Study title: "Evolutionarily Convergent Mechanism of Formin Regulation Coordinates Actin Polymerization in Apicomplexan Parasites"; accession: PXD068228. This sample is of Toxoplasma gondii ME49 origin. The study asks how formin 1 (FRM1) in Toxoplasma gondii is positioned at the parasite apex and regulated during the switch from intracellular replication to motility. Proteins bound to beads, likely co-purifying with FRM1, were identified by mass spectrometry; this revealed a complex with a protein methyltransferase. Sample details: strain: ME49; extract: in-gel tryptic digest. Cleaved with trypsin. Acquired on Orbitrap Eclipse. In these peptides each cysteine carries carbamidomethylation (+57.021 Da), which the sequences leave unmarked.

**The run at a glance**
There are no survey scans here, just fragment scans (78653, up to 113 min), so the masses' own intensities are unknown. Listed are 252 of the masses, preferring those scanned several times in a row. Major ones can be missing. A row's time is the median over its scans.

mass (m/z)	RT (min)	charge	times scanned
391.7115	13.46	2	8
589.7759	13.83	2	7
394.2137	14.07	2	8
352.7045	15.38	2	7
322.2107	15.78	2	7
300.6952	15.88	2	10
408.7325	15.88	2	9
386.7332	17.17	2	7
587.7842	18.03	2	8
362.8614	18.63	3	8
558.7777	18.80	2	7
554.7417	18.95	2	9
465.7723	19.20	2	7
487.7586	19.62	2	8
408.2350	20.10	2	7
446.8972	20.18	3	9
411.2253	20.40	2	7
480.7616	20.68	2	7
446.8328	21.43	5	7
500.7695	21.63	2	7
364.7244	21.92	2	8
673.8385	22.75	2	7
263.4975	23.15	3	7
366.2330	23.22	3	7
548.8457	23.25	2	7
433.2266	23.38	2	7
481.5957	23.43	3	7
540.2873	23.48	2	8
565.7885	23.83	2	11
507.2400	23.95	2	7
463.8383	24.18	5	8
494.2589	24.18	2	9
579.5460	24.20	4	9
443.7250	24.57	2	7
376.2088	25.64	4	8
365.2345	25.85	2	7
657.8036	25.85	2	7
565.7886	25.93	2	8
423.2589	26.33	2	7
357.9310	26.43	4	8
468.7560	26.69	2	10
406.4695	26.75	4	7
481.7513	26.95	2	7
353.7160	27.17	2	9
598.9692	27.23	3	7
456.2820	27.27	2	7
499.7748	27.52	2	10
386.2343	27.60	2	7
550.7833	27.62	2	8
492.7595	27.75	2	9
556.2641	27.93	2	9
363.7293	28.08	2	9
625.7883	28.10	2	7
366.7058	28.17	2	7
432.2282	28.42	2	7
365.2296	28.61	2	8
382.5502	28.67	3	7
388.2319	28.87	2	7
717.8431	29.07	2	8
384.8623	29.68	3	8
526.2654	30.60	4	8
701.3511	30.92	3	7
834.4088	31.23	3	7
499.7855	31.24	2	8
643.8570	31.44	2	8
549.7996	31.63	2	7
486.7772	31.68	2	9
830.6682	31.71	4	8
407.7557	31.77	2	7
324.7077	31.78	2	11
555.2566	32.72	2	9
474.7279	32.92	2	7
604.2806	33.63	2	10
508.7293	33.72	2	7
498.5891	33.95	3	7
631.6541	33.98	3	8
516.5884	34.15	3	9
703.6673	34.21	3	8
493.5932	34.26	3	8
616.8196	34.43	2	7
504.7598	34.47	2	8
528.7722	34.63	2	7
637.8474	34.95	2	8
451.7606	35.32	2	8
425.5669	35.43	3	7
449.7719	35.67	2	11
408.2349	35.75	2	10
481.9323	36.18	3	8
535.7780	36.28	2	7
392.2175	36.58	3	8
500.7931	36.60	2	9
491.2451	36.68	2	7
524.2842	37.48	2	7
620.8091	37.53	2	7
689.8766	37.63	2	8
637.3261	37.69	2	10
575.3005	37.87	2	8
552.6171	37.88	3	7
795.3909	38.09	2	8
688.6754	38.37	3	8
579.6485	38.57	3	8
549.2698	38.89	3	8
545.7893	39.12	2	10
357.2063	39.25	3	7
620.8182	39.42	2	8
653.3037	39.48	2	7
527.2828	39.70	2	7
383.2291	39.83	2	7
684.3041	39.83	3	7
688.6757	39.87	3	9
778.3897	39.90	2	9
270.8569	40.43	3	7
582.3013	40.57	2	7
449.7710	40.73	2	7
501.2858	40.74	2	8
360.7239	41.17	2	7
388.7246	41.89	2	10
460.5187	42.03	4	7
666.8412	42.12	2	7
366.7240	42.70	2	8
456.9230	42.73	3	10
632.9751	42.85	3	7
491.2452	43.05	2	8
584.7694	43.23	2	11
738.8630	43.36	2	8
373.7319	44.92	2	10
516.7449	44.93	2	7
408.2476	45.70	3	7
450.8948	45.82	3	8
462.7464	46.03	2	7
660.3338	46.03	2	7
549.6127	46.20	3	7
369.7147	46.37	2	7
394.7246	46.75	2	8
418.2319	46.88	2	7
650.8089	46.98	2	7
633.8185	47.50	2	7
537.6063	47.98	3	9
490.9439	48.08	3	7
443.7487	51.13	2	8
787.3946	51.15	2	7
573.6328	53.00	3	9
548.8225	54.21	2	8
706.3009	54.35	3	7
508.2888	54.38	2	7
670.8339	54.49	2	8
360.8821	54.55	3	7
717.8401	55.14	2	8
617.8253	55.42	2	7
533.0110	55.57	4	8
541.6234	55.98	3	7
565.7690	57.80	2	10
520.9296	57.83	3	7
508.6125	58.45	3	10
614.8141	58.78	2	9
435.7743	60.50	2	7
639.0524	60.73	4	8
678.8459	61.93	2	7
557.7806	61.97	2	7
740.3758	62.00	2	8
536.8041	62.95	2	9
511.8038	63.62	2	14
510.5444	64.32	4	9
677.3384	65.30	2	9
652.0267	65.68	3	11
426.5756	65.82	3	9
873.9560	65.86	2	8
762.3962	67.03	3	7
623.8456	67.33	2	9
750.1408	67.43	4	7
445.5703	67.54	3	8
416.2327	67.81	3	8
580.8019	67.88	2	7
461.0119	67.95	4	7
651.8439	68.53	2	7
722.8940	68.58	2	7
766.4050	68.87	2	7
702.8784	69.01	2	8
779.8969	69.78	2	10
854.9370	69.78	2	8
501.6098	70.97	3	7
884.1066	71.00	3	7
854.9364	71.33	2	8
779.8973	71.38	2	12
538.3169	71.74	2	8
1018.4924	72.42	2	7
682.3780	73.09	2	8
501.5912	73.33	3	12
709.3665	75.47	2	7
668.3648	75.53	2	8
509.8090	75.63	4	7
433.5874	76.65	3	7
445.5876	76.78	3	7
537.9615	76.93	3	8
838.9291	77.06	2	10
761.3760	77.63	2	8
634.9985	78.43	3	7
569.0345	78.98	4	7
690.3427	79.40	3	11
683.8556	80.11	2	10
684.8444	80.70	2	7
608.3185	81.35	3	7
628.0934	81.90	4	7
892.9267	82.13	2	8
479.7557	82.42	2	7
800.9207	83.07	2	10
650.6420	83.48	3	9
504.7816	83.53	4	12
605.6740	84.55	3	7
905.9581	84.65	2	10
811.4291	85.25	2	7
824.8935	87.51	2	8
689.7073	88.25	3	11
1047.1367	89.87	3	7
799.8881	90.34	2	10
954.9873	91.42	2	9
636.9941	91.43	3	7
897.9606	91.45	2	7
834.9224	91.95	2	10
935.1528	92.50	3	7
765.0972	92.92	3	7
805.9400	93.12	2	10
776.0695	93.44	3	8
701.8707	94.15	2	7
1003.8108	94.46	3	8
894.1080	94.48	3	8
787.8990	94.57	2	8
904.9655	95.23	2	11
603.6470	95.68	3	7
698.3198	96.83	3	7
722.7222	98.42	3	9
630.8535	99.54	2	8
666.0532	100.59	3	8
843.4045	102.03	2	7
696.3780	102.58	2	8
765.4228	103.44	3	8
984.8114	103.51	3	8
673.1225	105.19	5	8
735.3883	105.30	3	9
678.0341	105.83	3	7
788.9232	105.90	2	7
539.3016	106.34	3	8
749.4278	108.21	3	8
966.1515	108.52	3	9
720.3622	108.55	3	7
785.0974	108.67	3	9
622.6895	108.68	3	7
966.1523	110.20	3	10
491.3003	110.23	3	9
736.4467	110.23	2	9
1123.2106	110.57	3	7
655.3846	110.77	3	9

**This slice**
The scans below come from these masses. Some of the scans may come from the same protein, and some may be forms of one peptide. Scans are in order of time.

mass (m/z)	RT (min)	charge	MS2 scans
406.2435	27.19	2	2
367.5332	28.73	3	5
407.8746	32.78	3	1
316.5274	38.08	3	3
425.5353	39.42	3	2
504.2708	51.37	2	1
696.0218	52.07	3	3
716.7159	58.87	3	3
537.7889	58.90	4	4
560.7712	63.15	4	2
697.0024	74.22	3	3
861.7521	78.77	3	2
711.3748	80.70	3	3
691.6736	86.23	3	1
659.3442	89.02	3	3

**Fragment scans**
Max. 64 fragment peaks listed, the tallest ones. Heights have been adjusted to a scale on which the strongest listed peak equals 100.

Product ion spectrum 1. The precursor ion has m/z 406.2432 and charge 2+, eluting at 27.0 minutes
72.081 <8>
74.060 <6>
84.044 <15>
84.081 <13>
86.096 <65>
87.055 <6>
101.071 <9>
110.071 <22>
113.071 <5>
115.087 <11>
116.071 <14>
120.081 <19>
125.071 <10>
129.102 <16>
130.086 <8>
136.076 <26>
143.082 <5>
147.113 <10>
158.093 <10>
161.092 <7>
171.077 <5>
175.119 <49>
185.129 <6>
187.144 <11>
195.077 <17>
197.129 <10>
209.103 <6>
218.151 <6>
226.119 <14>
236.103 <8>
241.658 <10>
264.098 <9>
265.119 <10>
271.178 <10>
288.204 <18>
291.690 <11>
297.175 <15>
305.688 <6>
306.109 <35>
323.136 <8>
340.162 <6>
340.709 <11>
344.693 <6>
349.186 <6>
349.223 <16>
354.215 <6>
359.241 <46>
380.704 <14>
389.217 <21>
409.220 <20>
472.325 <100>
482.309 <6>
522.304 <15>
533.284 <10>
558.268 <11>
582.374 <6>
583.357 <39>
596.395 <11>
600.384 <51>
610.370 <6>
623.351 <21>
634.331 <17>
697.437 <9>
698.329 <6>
Peptide matches:
- NPQLALR - almost certain, 99%
Fragment annotation: imm(Q-17) 84.04 | imm(L/I) 86.10 | a1 87.06 | imm(Q) 101.07 | y1-17 158.09 | y1 175.12 | int. LA 185.13 | b2-17 195.08 | int. PQ 226.12 | y2-17 271.18 | y2 288.20 | b3-17 323.14 | b3 340.16 | y6-17^2 340.71 | y6^2 349.22 | y3 359.24 | y4 472.33 | y5-17 583.36 | y5 600.38 | y6 697.44

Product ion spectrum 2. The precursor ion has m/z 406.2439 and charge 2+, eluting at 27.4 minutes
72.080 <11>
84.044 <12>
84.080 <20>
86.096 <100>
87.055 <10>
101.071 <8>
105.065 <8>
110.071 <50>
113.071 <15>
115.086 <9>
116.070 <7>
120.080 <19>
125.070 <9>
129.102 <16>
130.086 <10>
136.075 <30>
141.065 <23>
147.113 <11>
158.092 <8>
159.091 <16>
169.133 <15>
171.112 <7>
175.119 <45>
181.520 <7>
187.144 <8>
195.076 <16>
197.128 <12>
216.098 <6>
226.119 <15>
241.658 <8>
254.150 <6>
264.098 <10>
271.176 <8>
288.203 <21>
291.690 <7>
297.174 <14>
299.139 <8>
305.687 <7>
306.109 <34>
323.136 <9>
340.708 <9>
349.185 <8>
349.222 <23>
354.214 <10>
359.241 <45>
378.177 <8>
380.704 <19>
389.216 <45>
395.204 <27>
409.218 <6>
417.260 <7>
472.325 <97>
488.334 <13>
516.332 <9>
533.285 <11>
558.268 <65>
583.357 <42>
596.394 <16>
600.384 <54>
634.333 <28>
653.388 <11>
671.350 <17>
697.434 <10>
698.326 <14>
Same precursor as scan 1 and at about the same time. Recurring here: that scan's y1, y2, y3, y4, y5, y6 and y6^2.
Peptide matches:
- NPQLALR - almost certain, 99%
Fragment annotation: imm(Q-17) 84.04 | imm(L/I) 86.10 | a1 87.06 | imm(Q) 101.07 | y1-17 158.09 | y1 175.12 | b2-17 195.08 | y2-17 271.18 | y2 288.20 | b3-17 323.14 | y6-17^2 340.71 | y6^2 349.22 | y3 359.24 | y4 472.33 | y5-17 583.36 | y5 600.38 | y6 697.43

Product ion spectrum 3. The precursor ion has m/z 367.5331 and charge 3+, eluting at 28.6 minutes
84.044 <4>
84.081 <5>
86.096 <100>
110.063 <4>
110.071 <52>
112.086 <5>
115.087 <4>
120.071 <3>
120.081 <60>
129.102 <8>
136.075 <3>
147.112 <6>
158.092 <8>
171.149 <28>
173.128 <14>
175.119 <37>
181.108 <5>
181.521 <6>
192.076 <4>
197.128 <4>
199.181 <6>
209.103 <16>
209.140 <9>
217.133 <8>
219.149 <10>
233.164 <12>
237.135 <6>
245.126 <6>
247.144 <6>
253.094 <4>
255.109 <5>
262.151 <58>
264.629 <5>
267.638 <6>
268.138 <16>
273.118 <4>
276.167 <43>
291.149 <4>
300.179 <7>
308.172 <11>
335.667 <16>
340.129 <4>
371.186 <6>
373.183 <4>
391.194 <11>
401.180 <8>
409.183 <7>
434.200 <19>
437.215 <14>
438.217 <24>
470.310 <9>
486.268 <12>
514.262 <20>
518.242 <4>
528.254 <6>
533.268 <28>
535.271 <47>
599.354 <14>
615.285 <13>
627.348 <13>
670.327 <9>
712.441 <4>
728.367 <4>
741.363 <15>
Peptide matches:
- LFVAHVGDSR - almost certain, 99%
Fragment annotation: imm(L/I) 86.10 | imm(H) 110.07 | imm(R-17) 112.09 | imm(F) 120.08 | y1-17 158.09 | y1 175.12 | int. AH-28 181.11 | int. AH 209.10 | int. HV-28 209.14 | int. FV-28 219.15 | a2 233.16 | int. HV 237.14 | y2-17 245.13 | int. FV 247.14 | y2 262.15 | int. VAH 308.17 | y6^2 335.67 | y7^2 371.19 | int. HVGD 409.18 | y4 434.20 | y5 533.27 | y6 670.33 | y7 741.36

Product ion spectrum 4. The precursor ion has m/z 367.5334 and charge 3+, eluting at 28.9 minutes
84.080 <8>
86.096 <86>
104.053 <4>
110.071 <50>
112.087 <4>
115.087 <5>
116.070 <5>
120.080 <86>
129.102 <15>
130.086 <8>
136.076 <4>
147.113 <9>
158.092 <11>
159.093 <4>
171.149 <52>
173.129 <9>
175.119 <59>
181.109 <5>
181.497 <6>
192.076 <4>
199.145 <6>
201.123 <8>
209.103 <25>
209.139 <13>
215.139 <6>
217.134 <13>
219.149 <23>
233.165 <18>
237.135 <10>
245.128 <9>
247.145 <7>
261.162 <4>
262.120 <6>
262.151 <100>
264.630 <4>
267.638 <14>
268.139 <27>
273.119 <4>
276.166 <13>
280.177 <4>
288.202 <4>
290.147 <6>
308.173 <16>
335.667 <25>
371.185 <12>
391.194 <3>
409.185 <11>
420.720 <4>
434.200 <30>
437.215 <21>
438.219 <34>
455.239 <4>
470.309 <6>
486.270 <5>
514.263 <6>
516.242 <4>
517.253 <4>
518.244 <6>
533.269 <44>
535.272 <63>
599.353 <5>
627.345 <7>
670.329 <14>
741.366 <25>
The same precursor as scan 3 and at about the same time. The peaks in common include scan 3's y1, y2, y4, y5, y6, y6^2, y7 and y7^2.
Peptide matches:
- LFVAHVGDSR - almost certain, 99%
Fragment annotation: imm(L/I) 86.10 | imm(H) 110.07 | imm(R-17) 112.09 | imm(F) 120.08 | y1-17 158.09 | y1 175.12 | int. AH-28 181.11 | int. AH 209.10 | int. HV-28 209.14 | int. FV-28 219.15 | a2 233.17 | int. HV 237.14 | y2-17 245.13 | int. FV 247.15 | b2 261.16 | y2 262.15 | int. VAH 308.17 | y6^2 335.67 | y7^2 371.19 | int. HVGD 409.19 | y8^2 420.72 | y4 434.20 | int. FVAH 455.24 | y5-17 516.24 | y5 533.27 | y6 670.33 | y7 741.37

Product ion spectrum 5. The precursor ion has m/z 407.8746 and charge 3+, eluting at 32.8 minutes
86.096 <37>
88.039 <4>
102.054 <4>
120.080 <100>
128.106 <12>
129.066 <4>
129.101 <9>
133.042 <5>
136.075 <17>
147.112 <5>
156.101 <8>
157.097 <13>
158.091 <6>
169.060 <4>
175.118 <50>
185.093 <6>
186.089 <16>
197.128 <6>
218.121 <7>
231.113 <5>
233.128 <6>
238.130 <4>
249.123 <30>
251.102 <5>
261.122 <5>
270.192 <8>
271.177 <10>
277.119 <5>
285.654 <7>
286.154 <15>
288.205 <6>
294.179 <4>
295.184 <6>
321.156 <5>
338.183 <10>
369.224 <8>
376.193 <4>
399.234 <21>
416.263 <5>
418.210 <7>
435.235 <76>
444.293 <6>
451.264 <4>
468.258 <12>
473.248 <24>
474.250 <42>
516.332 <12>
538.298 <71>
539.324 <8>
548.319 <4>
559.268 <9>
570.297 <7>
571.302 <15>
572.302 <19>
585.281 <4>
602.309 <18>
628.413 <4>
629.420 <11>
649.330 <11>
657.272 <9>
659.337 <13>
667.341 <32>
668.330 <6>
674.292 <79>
Peptide matches:
- RLECDIPYR - almost certain, 99%
Fragment annotation: imm(L/I) 86.10 | imm(D) 88.04 | imm(E) 102.05 | imm(C(cam)) 133.04 | imm(Y) 136.08 | y1-17 158.09 | y1 175.12 | y3^2 218.12 | b2 270.19 | y2-17 321.16 | y2 338.18 | b3 399.23 | y3-17 418.21 | y3 435.24 | y4 548.32 | b4 559.27 | b5-17 657.27 | b5 674.29

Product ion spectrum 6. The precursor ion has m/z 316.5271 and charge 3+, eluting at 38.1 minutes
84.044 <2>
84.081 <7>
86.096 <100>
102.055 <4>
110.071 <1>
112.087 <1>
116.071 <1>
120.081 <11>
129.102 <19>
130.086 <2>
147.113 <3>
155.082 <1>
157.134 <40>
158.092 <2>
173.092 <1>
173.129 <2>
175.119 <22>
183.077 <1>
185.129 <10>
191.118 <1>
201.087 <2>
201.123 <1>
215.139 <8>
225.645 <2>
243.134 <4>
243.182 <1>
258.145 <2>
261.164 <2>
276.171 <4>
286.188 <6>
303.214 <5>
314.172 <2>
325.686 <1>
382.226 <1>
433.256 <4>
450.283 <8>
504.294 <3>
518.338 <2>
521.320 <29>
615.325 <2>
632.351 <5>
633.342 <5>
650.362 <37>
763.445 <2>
Peptide matches:
- LALEAFKR - almost certain, 99%
Fragment annotation: imm(E-18) 84.04 | imm(K-17) 84.08 | imm(L/I) 86.10 | imm(E) 102.06 | imm(R-17) 112.09 | imm(F) 120.08 | a2 157.13 | y1-17 158.09 | int. EA-28 173.09 | y1 175.12 | int. EA-18 183.08 | b2 185.13 | int. EA 201.09 | int. LE-28 215.14 | y3^2 225.65 | int. LE 243.13 | y4^2 261.16 | int. FK 276.17 | y2-17 286.19 | y2 303.21 | int. ALE 314.17 | y5^2 325.69 | y6^2 382.23 | y3-17 433.26 | y3 450.28 | y4-17 504.29 | y4 521.32 | y5-18 632.35 | y5-17 633.34 | y5 650.36 | y6 763.45

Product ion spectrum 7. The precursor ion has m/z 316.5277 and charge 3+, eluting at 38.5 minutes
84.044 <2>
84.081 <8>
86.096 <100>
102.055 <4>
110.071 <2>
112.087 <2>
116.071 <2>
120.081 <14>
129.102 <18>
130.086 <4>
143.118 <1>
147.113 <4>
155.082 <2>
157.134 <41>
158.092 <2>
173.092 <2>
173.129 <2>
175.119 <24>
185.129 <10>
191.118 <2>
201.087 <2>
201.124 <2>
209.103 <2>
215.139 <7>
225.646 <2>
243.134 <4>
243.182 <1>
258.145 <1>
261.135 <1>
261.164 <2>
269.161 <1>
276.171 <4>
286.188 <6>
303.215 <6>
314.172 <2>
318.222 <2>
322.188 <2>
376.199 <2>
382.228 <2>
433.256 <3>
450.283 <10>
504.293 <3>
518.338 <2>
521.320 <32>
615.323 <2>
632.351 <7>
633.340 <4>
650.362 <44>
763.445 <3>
Same precursor as scan 6 and at about the same time. Shared peaks include that scan's y2, y3, y3^2, y4, y4^2, y5, y6 and y6^2.
Peptide matches:
- LALEAFKR - almost certain, 99%
Fragment annotation: imm(E-18) 84.04 | imm(K-17) 84.08 | imm(L/I) 86.10 | imm(E) 102.06 | imm(R-17) 112.09 | imm(F) 120.08 | a2 157.13 | y1-17 158.09 | int. EA-28 173.09 | y1 175.12 | b2 185.13 | int. EA 201.09 | int. LE-28 215.14 | y3^2 225.65 | int. LE 243.13 | y4^2 261.16 | int. FK 276.17 | y2-17 286.19 | y2 303.22 | int. ALE 314.17 | y6^2 382.23 | y3-17 433.26 | y3 450.28 | y4-17 504.29 | y4 521.32 | y5-18 632.35 | y5-17 633.34 | y5 650.36 | y6 763.45

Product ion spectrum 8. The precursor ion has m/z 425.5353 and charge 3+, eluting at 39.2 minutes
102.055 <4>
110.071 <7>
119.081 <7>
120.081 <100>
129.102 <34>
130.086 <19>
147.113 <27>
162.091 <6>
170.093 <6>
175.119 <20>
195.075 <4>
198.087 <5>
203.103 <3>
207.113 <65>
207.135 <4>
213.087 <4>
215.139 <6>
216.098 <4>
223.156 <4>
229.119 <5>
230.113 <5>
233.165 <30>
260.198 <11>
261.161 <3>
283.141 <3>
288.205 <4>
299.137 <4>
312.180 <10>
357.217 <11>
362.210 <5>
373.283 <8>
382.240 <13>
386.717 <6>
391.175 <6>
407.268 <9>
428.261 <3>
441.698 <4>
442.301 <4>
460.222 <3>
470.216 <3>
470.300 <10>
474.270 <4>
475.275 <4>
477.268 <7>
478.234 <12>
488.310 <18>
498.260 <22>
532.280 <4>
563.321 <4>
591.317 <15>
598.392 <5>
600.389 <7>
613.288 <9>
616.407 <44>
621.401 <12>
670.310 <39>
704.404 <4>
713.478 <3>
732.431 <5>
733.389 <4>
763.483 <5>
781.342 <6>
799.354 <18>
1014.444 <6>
Peptide matches:
- FLGGTEGDWHR - almost certain, 99%
Fragment annotation: imm(E) 102.06 | imm(H) 110.07 | imm(F) 120.08 | y1 175.12 | int. GGT-18 198.09 | int. GGT 216.10 | a2 233.17 | b2 261.16 | y2 312.18 | y6-18^2 391.18 | y7-18^2 441.70 | y3 498.26 | y4 613.29 | y5 670.31 | y6-18 781.34 | y6 799.35 | y9 1014.44
Likely co-fragmented peptide: SFKDLLK [z=2] - y1 147.11 | y2 260.20 | y3 373.28 | b4 478.23 | y4 488.31 | b5 591.32 | y5 616.41 | b6 704.40

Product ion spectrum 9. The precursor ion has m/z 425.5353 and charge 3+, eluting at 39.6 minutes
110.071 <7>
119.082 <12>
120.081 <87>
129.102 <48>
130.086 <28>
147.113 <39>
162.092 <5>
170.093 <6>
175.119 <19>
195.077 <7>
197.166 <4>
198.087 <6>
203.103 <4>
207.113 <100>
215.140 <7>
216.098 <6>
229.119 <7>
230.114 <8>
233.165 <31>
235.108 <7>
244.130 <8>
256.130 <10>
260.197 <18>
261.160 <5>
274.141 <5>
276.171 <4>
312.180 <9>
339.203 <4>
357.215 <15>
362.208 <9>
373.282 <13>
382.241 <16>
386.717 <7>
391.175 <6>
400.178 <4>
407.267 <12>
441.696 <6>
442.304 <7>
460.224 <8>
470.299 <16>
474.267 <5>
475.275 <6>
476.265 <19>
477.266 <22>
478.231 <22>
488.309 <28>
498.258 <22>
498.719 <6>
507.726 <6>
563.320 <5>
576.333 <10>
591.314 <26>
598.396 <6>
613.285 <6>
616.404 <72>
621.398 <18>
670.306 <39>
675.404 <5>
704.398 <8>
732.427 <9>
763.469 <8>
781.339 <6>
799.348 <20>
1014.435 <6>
The same precursor as scan 8 and at about the same time. Shared peaks include scan 8's b2, y1, y2, y3, y4, y5, y6 and y9.
Peptide matches:
- FLGGTEGDWHR - almost certain, 99%
Fragment annotation: imm(H) 110.07 | imm(F) 120.08 | y1 175.12 | int. GGT-18 198.09 | int. GGT 216.10 | a2 233.17 | b2 261.16 | y2 312.18 | y6-18^2 391.18 | y6^2 400.18 | y7-18^2 441.70 | y3 498.26 | y9-18^2 498.72 | y9^2 507.73 | y4 613.29 | y5 670.31 | y6-18 781.34 | y6 799.35 | y9 1014.44

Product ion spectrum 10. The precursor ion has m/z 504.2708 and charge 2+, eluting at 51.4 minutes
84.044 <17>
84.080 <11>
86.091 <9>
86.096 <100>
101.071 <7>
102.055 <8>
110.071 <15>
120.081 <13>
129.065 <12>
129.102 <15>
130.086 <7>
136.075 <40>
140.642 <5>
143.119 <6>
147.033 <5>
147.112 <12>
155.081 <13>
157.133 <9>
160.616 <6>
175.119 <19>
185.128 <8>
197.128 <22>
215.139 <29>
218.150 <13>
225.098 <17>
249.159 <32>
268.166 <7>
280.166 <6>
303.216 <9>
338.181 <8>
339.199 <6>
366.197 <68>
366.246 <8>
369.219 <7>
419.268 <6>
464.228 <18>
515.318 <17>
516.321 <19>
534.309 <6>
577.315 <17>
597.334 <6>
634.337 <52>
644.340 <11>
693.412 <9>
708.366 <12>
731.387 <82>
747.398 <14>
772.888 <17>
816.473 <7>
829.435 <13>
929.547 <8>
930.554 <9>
Peptide matches:
- LYPGLAMSR - almost certain, 99%
Fragment annotation: imm(L/I) 86.10 | imm(Y) 136.08 | int. PG 155.08 | int. LA-28 157.13 | y1 175.12 | int. LA 185.13 | a2 249.16 | int. PGL 268.17 | y7^2 366.20 | y4 464.23 | y5 577.32 | b6-18 597.33 | y6 634.34 | y7 731.39

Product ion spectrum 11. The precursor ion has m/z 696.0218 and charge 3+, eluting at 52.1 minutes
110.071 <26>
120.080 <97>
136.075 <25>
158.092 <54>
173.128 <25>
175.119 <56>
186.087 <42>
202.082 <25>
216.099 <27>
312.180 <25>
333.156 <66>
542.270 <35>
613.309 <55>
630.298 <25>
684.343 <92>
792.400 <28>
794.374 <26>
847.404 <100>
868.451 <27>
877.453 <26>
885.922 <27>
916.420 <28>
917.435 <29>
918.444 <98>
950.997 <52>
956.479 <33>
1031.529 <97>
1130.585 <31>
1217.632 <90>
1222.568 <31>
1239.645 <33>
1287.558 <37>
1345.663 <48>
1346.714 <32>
Peptide matches:
- NAFVATHQSVLAYAAHTER - almost certain, 99%
Fragment annotation: imm(H) 110.07 | imm(F) 120.08 | imm(Y) 136.08 | a2 158.09 | y1 175.12 | b2 186.09 | int. QS 216.10 | b3 333.16 | y4 542.27 | y5 613.31 | y6 684.34 | y14^2 792.40 | y7 847.40 | y16-18^2 868.45 | y16^2 877.45 | y8 918.44 | y17^2 951.00 | b18^2 956.48 | y9 1031.53 | y10 1130.59 | y11 1217.63 | b12 1239.65

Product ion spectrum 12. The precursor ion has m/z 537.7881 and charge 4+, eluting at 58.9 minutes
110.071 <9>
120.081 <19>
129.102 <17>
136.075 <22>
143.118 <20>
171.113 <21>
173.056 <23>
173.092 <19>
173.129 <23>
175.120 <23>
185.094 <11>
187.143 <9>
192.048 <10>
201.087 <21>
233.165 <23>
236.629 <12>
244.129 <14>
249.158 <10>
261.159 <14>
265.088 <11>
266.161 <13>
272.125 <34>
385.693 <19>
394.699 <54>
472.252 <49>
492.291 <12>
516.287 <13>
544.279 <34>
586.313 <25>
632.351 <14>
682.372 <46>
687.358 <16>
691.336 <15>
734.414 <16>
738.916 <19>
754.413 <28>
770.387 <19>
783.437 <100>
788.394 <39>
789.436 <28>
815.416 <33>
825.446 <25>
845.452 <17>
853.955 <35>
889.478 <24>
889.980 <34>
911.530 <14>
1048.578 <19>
Peptide matches:
- DGVVAETLTVDHKPTIPAER - almost certain, 99%
Fragment annotation: imm(H) 110.07 | int. VA-28 143.12 | int. VA 171.11 | b2 173.06 | int. AE-28 173.09 | y1 175.12 | int. AE 201.09 | y4^2 236.63 | a3 244.13 | int. HK 266.16 | b3 272.13 | y4 472.25 | y9-17^2 516.29 | y12^2 682.37 | y13^2 738.92 | y7 783.44 | y14^2 789.44 | y15-17^2 845.45 | y15^2 853.96 | y16^2 889.48 | y16^2 M+1 889.98 | y8 911.53 | y9 1048.58

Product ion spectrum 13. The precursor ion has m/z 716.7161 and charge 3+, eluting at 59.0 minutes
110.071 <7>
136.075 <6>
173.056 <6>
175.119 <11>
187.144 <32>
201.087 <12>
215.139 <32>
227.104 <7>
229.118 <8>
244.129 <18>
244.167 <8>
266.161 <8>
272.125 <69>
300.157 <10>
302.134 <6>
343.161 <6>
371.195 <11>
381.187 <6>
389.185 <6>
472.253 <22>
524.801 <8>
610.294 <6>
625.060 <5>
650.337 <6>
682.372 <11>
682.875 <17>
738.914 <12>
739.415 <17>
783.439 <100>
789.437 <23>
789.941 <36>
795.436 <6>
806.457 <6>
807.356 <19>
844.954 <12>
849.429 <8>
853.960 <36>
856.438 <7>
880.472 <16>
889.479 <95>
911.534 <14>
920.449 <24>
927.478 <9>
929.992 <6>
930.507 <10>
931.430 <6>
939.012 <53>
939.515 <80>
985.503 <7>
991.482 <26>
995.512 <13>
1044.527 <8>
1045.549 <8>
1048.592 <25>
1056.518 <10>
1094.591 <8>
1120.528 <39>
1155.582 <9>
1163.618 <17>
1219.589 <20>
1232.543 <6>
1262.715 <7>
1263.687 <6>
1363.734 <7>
The same neutral mass as scan 12, at another charge and at about the same time. The peaks in common include that scan's y7, y8, y9, y12^2, y13^2, y14^2, y15^2 and y16^2.
Peptide matches:
- DGVVAETLTVDHKPTIPAER - almost certain, 99%
Fragment annotation: imm(H) 110.07 | b2 173.06 | y1 175.12 | int. TL-28 187.14 | int. AE 201.09 | int. TL 215.14 | a3 244.13 | int. HK 266.16 | b3 272.13 | int. VAE 300.16 | int. AET 302.13 | b4 371.20 | int. DHK 381.19 | y4 472.25 | y9^2 524.80 | y12^2 682.37 | y12^2 M+1 682.88 | y13^2 738.91 | y13^2 M+1 739.42 | y7 783.44 | y14^2 789.44 | y14^2 M+1 789.94 | y15-18^2 844.95 | y15^2 853.96 | y16-18^2 880.47 | y16^2 889.48 | y8 911.53 | y17-17^2 930.51 | y17^2 939.01 | y17^2 M+1 939.52 | y9 1048.59 | y10 1163.62 | b12-18 1219.59 | y12 1363.73

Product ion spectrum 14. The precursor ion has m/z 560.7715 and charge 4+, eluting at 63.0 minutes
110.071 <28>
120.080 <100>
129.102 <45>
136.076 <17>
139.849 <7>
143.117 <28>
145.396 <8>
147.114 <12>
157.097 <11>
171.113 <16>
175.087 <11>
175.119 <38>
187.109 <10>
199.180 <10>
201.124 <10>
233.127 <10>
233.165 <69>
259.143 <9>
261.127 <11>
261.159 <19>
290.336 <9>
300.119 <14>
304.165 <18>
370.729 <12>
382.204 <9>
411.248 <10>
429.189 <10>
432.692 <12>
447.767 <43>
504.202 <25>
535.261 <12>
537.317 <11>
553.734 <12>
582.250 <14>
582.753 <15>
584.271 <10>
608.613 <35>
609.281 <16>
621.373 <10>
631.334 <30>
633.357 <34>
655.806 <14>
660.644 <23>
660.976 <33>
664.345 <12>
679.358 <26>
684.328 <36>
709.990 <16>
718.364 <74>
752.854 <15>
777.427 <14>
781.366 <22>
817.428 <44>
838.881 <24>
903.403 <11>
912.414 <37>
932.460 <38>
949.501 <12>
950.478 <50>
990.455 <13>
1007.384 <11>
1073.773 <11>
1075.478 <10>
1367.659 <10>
Peptide matches:
- LFGVFDGHGPSGHDVSGYVHR - almost certain, 99%
Fragment annotation: imm(H) 110.07 | imm(F) 120.08 | int. GV-28 129.10 | imm(Y) 136.08 | int. GV 157.10 | y1 175.12 | int. VS 187.11 | a2 233.17 | b2 261.16 | int. FGV 304.17 | y3 411.25 | y9^2 535.26 | y17^3 608.61 | y5 631.33 | y19^3 660.64 | y19^3 M+1 660.98 | y13^2 684.33 | y6 718.36 | y14^2 752.85 | y15^2 781.37 | y7 817.43 | y16^2 838.88 | y17-18^2 903.40 | y17^2 912.41 | y8 932.46 | y19^2 990.46 | y13 1367.66

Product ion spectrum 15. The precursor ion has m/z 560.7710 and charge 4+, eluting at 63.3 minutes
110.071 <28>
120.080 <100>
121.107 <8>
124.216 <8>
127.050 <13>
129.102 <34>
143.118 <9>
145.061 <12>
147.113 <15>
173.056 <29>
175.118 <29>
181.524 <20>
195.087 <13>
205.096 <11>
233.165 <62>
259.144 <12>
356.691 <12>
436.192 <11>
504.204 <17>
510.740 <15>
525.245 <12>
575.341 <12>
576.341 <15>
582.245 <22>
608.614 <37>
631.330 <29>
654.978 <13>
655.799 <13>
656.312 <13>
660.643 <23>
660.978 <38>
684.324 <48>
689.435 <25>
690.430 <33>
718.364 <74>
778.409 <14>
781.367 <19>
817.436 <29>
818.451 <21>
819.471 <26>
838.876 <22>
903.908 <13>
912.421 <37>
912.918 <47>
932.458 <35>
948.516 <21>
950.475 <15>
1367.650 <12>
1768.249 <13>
The same precursor as scan 14 and at about the same time. The peaks in common include scan 14's y8, y13, y13^2, y15^2, y16^2, y17^2, y17^3 and y19^3.
Peptide matches:
- LFGVFDGHGPSGHDVSGYVHR - almost certain, 99%
Fragment annotation: imm(H) 110.07 | imm(F) 120.08 | int. SG-18 127.05 | int. SG 145.06 | int. DG 173.06 | y1 175.12 | int. GH 195.09 | int. FG 205.10 | a2 233.17 | y17^3 608.61 | y5 631.33 | y19^3 660.64 | y19^3 M+1 660.98 | y13^2 684.32 | y6 718.36 | y15^2 781.37 | y7 817.44 | y16^2 838.88 | y17-17^2 903.91 | y17^2 912.42 | y17^2 M+1 912.92 | y8 932.46 | y13 1367.65

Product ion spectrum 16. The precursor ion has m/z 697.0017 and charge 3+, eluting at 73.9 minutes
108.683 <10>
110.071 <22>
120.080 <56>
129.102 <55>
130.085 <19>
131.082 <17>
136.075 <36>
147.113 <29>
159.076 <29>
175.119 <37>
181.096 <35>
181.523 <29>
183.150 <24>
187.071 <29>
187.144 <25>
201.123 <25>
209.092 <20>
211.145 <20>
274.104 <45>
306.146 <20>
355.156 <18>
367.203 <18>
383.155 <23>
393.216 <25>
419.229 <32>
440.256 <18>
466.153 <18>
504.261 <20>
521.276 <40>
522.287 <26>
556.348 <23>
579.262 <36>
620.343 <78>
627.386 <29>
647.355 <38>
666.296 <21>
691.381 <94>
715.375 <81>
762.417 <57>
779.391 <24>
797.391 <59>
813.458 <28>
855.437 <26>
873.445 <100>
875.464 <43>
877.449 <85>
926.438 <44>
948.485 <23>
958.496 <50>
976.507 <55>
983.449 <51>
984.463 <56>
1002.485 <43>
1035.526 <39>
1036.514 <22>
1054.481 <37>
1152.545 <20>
Peptide matches:
- EPPLCSLEGASADAAVQM(ox)VK - almost certain, 99%
Fragment annotation: y1-18 129.10 | y1-17 130.09 | y1 147.11 | b2-18 209.09 | int. SAD 274.10 | b3-18 306.15 | y3 393.22 | b4-18 419.23 | y4 521.28 | y5-64 556.35 | b5-18 579.26 | y5 620.34 | y6-64 627.39 | b6-18 666.30 | y6 691.38 | y7 762.42 | b7 797.39 | y8 877.45 | b8 926.44 | y9 948.49 | b9 983.45 | y10 1035.53 | b10 1054.48

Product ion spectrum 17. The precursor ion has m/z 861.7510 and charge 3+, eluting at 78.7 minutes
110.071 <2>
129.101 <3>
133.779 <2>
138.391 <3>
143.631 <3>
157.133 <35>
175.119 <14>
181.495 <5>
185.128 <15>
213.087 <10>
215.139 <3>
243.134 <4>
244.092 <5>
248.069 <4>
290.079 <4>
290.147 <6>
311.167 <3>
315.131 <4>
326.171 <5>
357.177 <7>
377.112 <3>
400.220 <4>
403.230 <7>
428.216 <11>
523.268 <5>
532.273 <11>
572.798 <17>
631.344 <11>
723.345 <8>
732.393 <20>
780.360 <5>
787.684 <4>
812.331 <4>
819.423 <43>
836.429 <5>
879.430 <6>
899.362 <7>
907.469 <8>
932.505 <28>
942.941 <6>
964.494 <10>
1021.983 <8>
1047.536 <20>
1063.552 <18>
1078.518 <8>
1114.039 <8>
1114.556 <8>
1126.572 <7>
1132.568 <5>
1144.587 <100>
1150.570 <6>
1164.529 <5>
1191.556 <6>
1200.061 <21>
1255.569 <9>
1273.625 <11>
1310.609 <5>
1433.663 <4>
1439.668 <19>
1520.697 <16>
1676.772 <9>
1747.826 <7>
Peptide matches:
- ALGDAIASHAGVSCEPDLSTVELDR - almost certain, 99%
Fragment annotation: imm(H) 110.07 | a2 157.13 | y1 175.12 | b2 185.13 | int. PD 213.09 | int. EL-28 215.14 | int. EL 243.13 | int. GDA 244.09 | int. SC 248.07 | int. CE 290.08 | y2 290.15 | int. PDL 326.17 | b4 357.18 | int. SCE 377.11 | a5 400.22 | y3 403.23 | b5 428.22 | b12-18^2 523.27 | y4 532.27 | y10^2 572.80 | y5 631.34 | y6 732.39 | y7 819.42 | b9 836.43 | b10 907.47 | y8 932.51 | y17^2 942.94 | b11 964.49 | y19^2 1021.98 | y9 1047.54 | b12 1063.55 | y20^2 1078.52 | y21^2 1114.04 | y10-18 1126.57 | b13-18 1132.57 | y10 1144.59 | b13 1150.57 | y23-17^2 1191.56 | y23^2 1200.06 | y11 1273.63 | b14 1310.61 | y12 1433.66 | b15 1439.67 | y13 1520.70 | y15 1676.77 | y16 1747.83

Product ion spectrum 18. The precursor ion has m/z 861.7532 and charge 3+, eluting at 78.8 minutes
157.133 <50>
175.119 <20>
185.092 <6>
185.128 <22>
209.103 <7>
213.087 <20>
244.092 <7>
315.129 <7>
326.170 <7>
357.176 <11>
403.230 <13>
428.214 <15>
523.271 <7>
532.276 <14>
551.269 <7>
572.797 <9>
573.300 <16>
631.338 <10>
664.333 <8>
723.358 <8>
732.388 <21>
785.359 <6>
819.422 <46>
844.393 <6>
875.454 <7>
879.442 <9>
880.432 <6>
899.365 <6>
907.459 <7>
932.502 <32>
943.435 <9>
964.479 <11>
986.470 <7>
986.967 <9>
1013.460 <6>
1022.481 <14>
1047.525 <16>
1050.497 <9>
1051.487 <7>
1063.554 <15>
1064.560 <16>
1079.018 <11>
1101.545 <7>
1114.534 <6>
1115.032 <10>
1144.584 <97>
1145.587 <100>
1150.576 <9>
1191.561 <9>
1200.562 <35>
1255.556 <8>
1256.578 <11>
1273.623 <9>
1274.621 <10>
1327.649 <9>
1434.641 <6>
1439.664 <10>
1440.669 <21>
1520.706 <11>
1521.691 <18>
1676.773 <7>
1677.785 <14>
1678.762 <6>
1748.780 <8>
Same precursor as scan 17 and at about the same time. Recurring here: scan 17's y7, y8, y9, y10, y10^2, y11, y13 and y15.
Peptide matches:
- ALGDAIASHAGVSCEPDLSTVELDR - almost certain, 99%
Fragment annotation: a2 157.13 | y1 175.12 | int. PD-28 185.09 | b2 185.13 | int. HA 209.10 | int. PD 213.09 | int. GDA 244.09 | int. PDL 326.17 | b4 357.18 | y3 403.23 | b5 428.21 | b12-18^2 523.27 | y4 532.28 | y10^2 572.80 | y5 631.34 | y6 732.39 | y7 819.42 | b10 907.46 | y8 932.50 | b11 964.48 | y18^2 986.47 | y18^2 M+1 986.97 | y19-17^2 1013.46 | y9 1047.53 | b12 1063.55 | b12 M+1 1064.56 | y10 1144.58 | y10 M+1 1145.59 | b13 1150.58 | y23-17^2 1191.56 | y11 1273.62 | y11 M+1 1274.62 | b15 1439.66 | y13 1520.71 | y15 1676.77

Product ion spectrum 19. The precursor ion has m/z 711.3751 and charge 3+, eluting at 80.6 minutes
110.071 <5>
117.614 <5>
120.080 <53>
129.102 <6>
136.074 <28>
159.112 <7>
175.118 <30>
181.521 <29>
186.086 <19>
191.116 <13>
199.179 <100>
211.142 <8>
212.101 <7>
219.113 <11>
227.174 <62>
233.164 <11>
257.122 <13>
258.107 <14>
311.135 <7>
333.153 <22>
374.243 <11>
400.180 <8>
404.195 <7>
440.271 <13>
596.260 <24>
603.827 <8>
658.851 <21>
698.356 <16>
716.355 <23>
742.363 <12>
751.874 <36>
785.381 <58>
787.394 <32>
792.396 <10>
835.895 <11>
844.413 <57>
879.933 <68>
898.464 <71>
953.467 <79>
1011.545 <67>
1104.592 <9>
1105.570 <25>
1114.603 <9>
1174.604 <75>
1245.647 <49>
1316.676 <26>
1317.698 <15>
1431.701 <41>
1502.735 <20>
Peptide matches:
- LLFANAADAAYLLSEEHKR - almost certain, 99%
Fragment annotation: imm(H) 110.07 | imm(F) 120.08 | imm(Y) 136.07 | y1 175.12 | int. AN 186.09 | a2 199.18 | b2 227.17 | int. ANA 257.12 | int. AAD 258.11 | int. FAN 333.15 | b3 374.24 | y3 440.27 | y11^2 658.85 | y5 698.36 | y12^2 716.36 | y13^2 751.87 | y6 785.38 | y14^2 787.39 | y15-17^2 835.90 | y15^2 844.41 | y16^2 879.93 | y7 898.46 | y17^2 953.47 | y8 1011.55 | y9 1174.60 | y10 1245.65 | y11 1316.68 | y12 1431.70 | y13 1502.74

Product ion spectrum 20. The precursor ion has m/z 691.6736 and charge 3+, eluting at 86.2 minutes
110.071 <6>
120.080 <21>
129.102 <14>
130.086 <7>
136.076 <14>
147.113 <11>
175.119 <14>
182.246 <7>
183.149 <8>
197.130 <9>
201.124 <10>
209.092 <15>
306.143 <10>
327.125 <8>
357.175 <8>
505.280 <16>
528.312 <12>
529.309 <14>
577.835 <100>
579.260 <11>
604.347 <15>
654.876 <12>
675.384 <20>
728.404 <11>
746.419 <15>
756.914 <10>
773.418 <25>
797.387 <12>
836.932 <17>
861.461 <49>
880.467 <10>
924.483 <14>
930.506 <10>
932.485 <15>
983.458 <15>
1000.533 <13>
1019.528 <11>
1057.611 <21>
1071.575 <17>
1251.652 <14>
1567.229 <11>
Relative to scan 16, the neutral mass is about 15.98 Da lighter. Shared peaks include scan 16's b7, b9 and y1. Moved by the same mass: that scan's y4 to 505.28, y5 to 604.35, y6 to 675.38, y7 to 746.42, y8 to 861.46.
Peptide matches:
- EPPLCSLEGASADAAVQMVK - almost certain, 99%
Fragment annotation: y1-18 129.10 | y1-17 130.09 | y1 147.11 | b2-18 209.09 | b3-18 306.14 | int. DAAV 357.18 | y4 505.28 | b5-18 579.26 | y5 604.35 | y6 675.38 | y7 746.42 | b7 797.39 | y8 861.46 | y9 932.49 | b9 983.46 | y10 1019.53

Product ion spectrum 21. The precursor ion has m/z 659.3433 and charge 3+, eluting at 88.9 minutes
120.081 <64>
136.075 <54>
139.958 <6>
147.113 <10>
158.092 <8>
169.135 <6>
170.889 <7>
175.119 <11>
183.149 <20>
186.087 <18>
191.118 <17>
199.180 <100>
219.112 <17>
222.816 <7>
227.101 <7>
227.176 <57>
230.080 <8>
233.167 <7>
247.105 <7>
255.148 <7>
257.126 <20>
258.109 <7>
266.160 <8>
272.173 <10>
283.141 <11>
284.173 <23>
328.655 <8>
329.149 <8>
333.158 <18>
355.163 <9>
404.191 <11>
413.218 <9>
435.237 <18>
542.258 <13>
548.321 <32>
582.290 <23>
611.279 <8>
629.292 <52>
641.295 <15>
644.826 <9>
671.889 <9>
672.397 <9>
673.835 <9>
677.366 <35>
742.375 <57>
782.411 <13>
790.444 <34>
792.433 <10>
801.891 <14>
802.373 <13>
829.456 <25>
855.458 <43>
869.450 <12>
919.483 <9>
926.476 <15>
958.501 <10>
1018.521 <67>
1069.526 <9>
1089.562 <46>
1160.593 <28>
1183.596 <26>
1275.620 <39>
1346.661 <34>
Against scan 19, this peptide measures about 156.10 Da lighter. Recurring here: scan 19's b2. Moved by the same mass: scan 19's y3 to 284.17 (y2 here), y5 to 542.26 (y4 here), y6 to 629.29 (y5 here), y7 to 742.38 (y6 here), y8 to 855.46 (y7 here).
Peptide matches:
- LLFANAADAAYLLSEEHK - almost certain, 99%
Fragment annotation: imm(F) 120.08 | imm(Y) 136.08 | y1 147.11 | int. AN-28 158.09 | int. AN 186.09 | int. FA-28 191.12 | a2 199.18 | int. FA 219.11 | b2 227.18 | int. ANA 257.13 | int. AAD 258.11 | y2-18 266.16 | y2 284.17 | int. AADA 329.15 | int. FAN 333.16 | int. FANA 404.19 | y3 413.22 | y4 542.26 | y5-18 611.28 | y5 629.29 | y12^2 673.84 | y6 742.38 | y15^2 801.89 | y7 855.46 | b9-18 869.45 | b10 958.50 | y8 1018.52 | y9 1089.56 | y10 1160.59 | y11 1275.62 | y12 1346.66
Likely co-fragmented peptide: VGPEAQPIYTELELYPR [z=3] - y1 175.12 | y2 272.17 | y3 435.24 | y4 548.32 | b6 582.29 | y5 677.37 | y6 790.44 | y9 1183.60

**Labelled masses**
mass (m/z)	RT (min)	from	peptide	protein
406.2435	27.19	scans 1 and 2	NPQLALR	PP2C, putative (S8GP58)
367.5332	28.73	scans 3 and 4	LFVAHVGDSR	PP2C, putative (S8GP58)
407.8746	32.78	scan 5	RLECDIPYR	PP2C, putative (S8GP58)
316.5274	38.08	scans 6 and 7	LALEAFKR	PP2C, putative (S8GP58)
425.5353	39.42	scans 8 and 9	FLGGTEGDWHR	Transmembrane protein (S8F0Z6)
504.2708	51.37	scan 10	LYPGLAMSR	PP2C, putative (S8GP58)
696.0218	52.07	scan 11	NAFVATHQSVLAYAAHTER	PP2C, putative (S8GP58)
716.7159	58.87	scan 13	DGVVAETLTVDHKPTIPAER	PP2C, putative (S8GP58)
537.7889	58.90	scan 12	DGVVAETLTVDHKPTIPAER	PP2C, putative (S8GP58)
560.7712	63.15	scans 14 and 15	LFGVFDGHGPSGHDVSGYVHR	PP2C, putative (S8GP58)
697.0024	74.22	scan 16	EPPLCSLEGASADAAVQM(ox)VK	Transmembrane protein (S8F0Z6)
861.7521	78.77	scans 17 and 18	ALGDAIASHAGVSCEPDLSTVELDR	PP2C, putative (S8GP58)
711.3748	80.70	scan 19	LLFANAADAAYLLSEEHKR	Transmembrane protein (S8F0Z6)
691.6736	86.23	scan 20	EPPLCSLEGASADAAVQMVK	Transmembrane protein (S8F0Z6)
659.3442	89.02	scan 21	LLFANAADAAYLLSEEHK	Transmembrane protein (S8F0Z6)

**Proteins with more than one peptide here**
- Scans 1, 2, 3, 4, 5, 6, 7, 10, 11, 12, 13, 14, 15, 17 and 18: 9 peptides of PP2C, putative (TGME49_281580, S8GP58). These scans cover residues 425-445, 460-485, 505-514, 523-542, 554-562, 569-602 and 646-653 of its 673 residues.
- Scans 8, 9, 16, 19, 20 and 21: 4 peptides of Transmembrane protein (TGME49_226710, S8F0Z6). These scans cover residues 105-115, 254-272 and 276-295 of its 297 residues.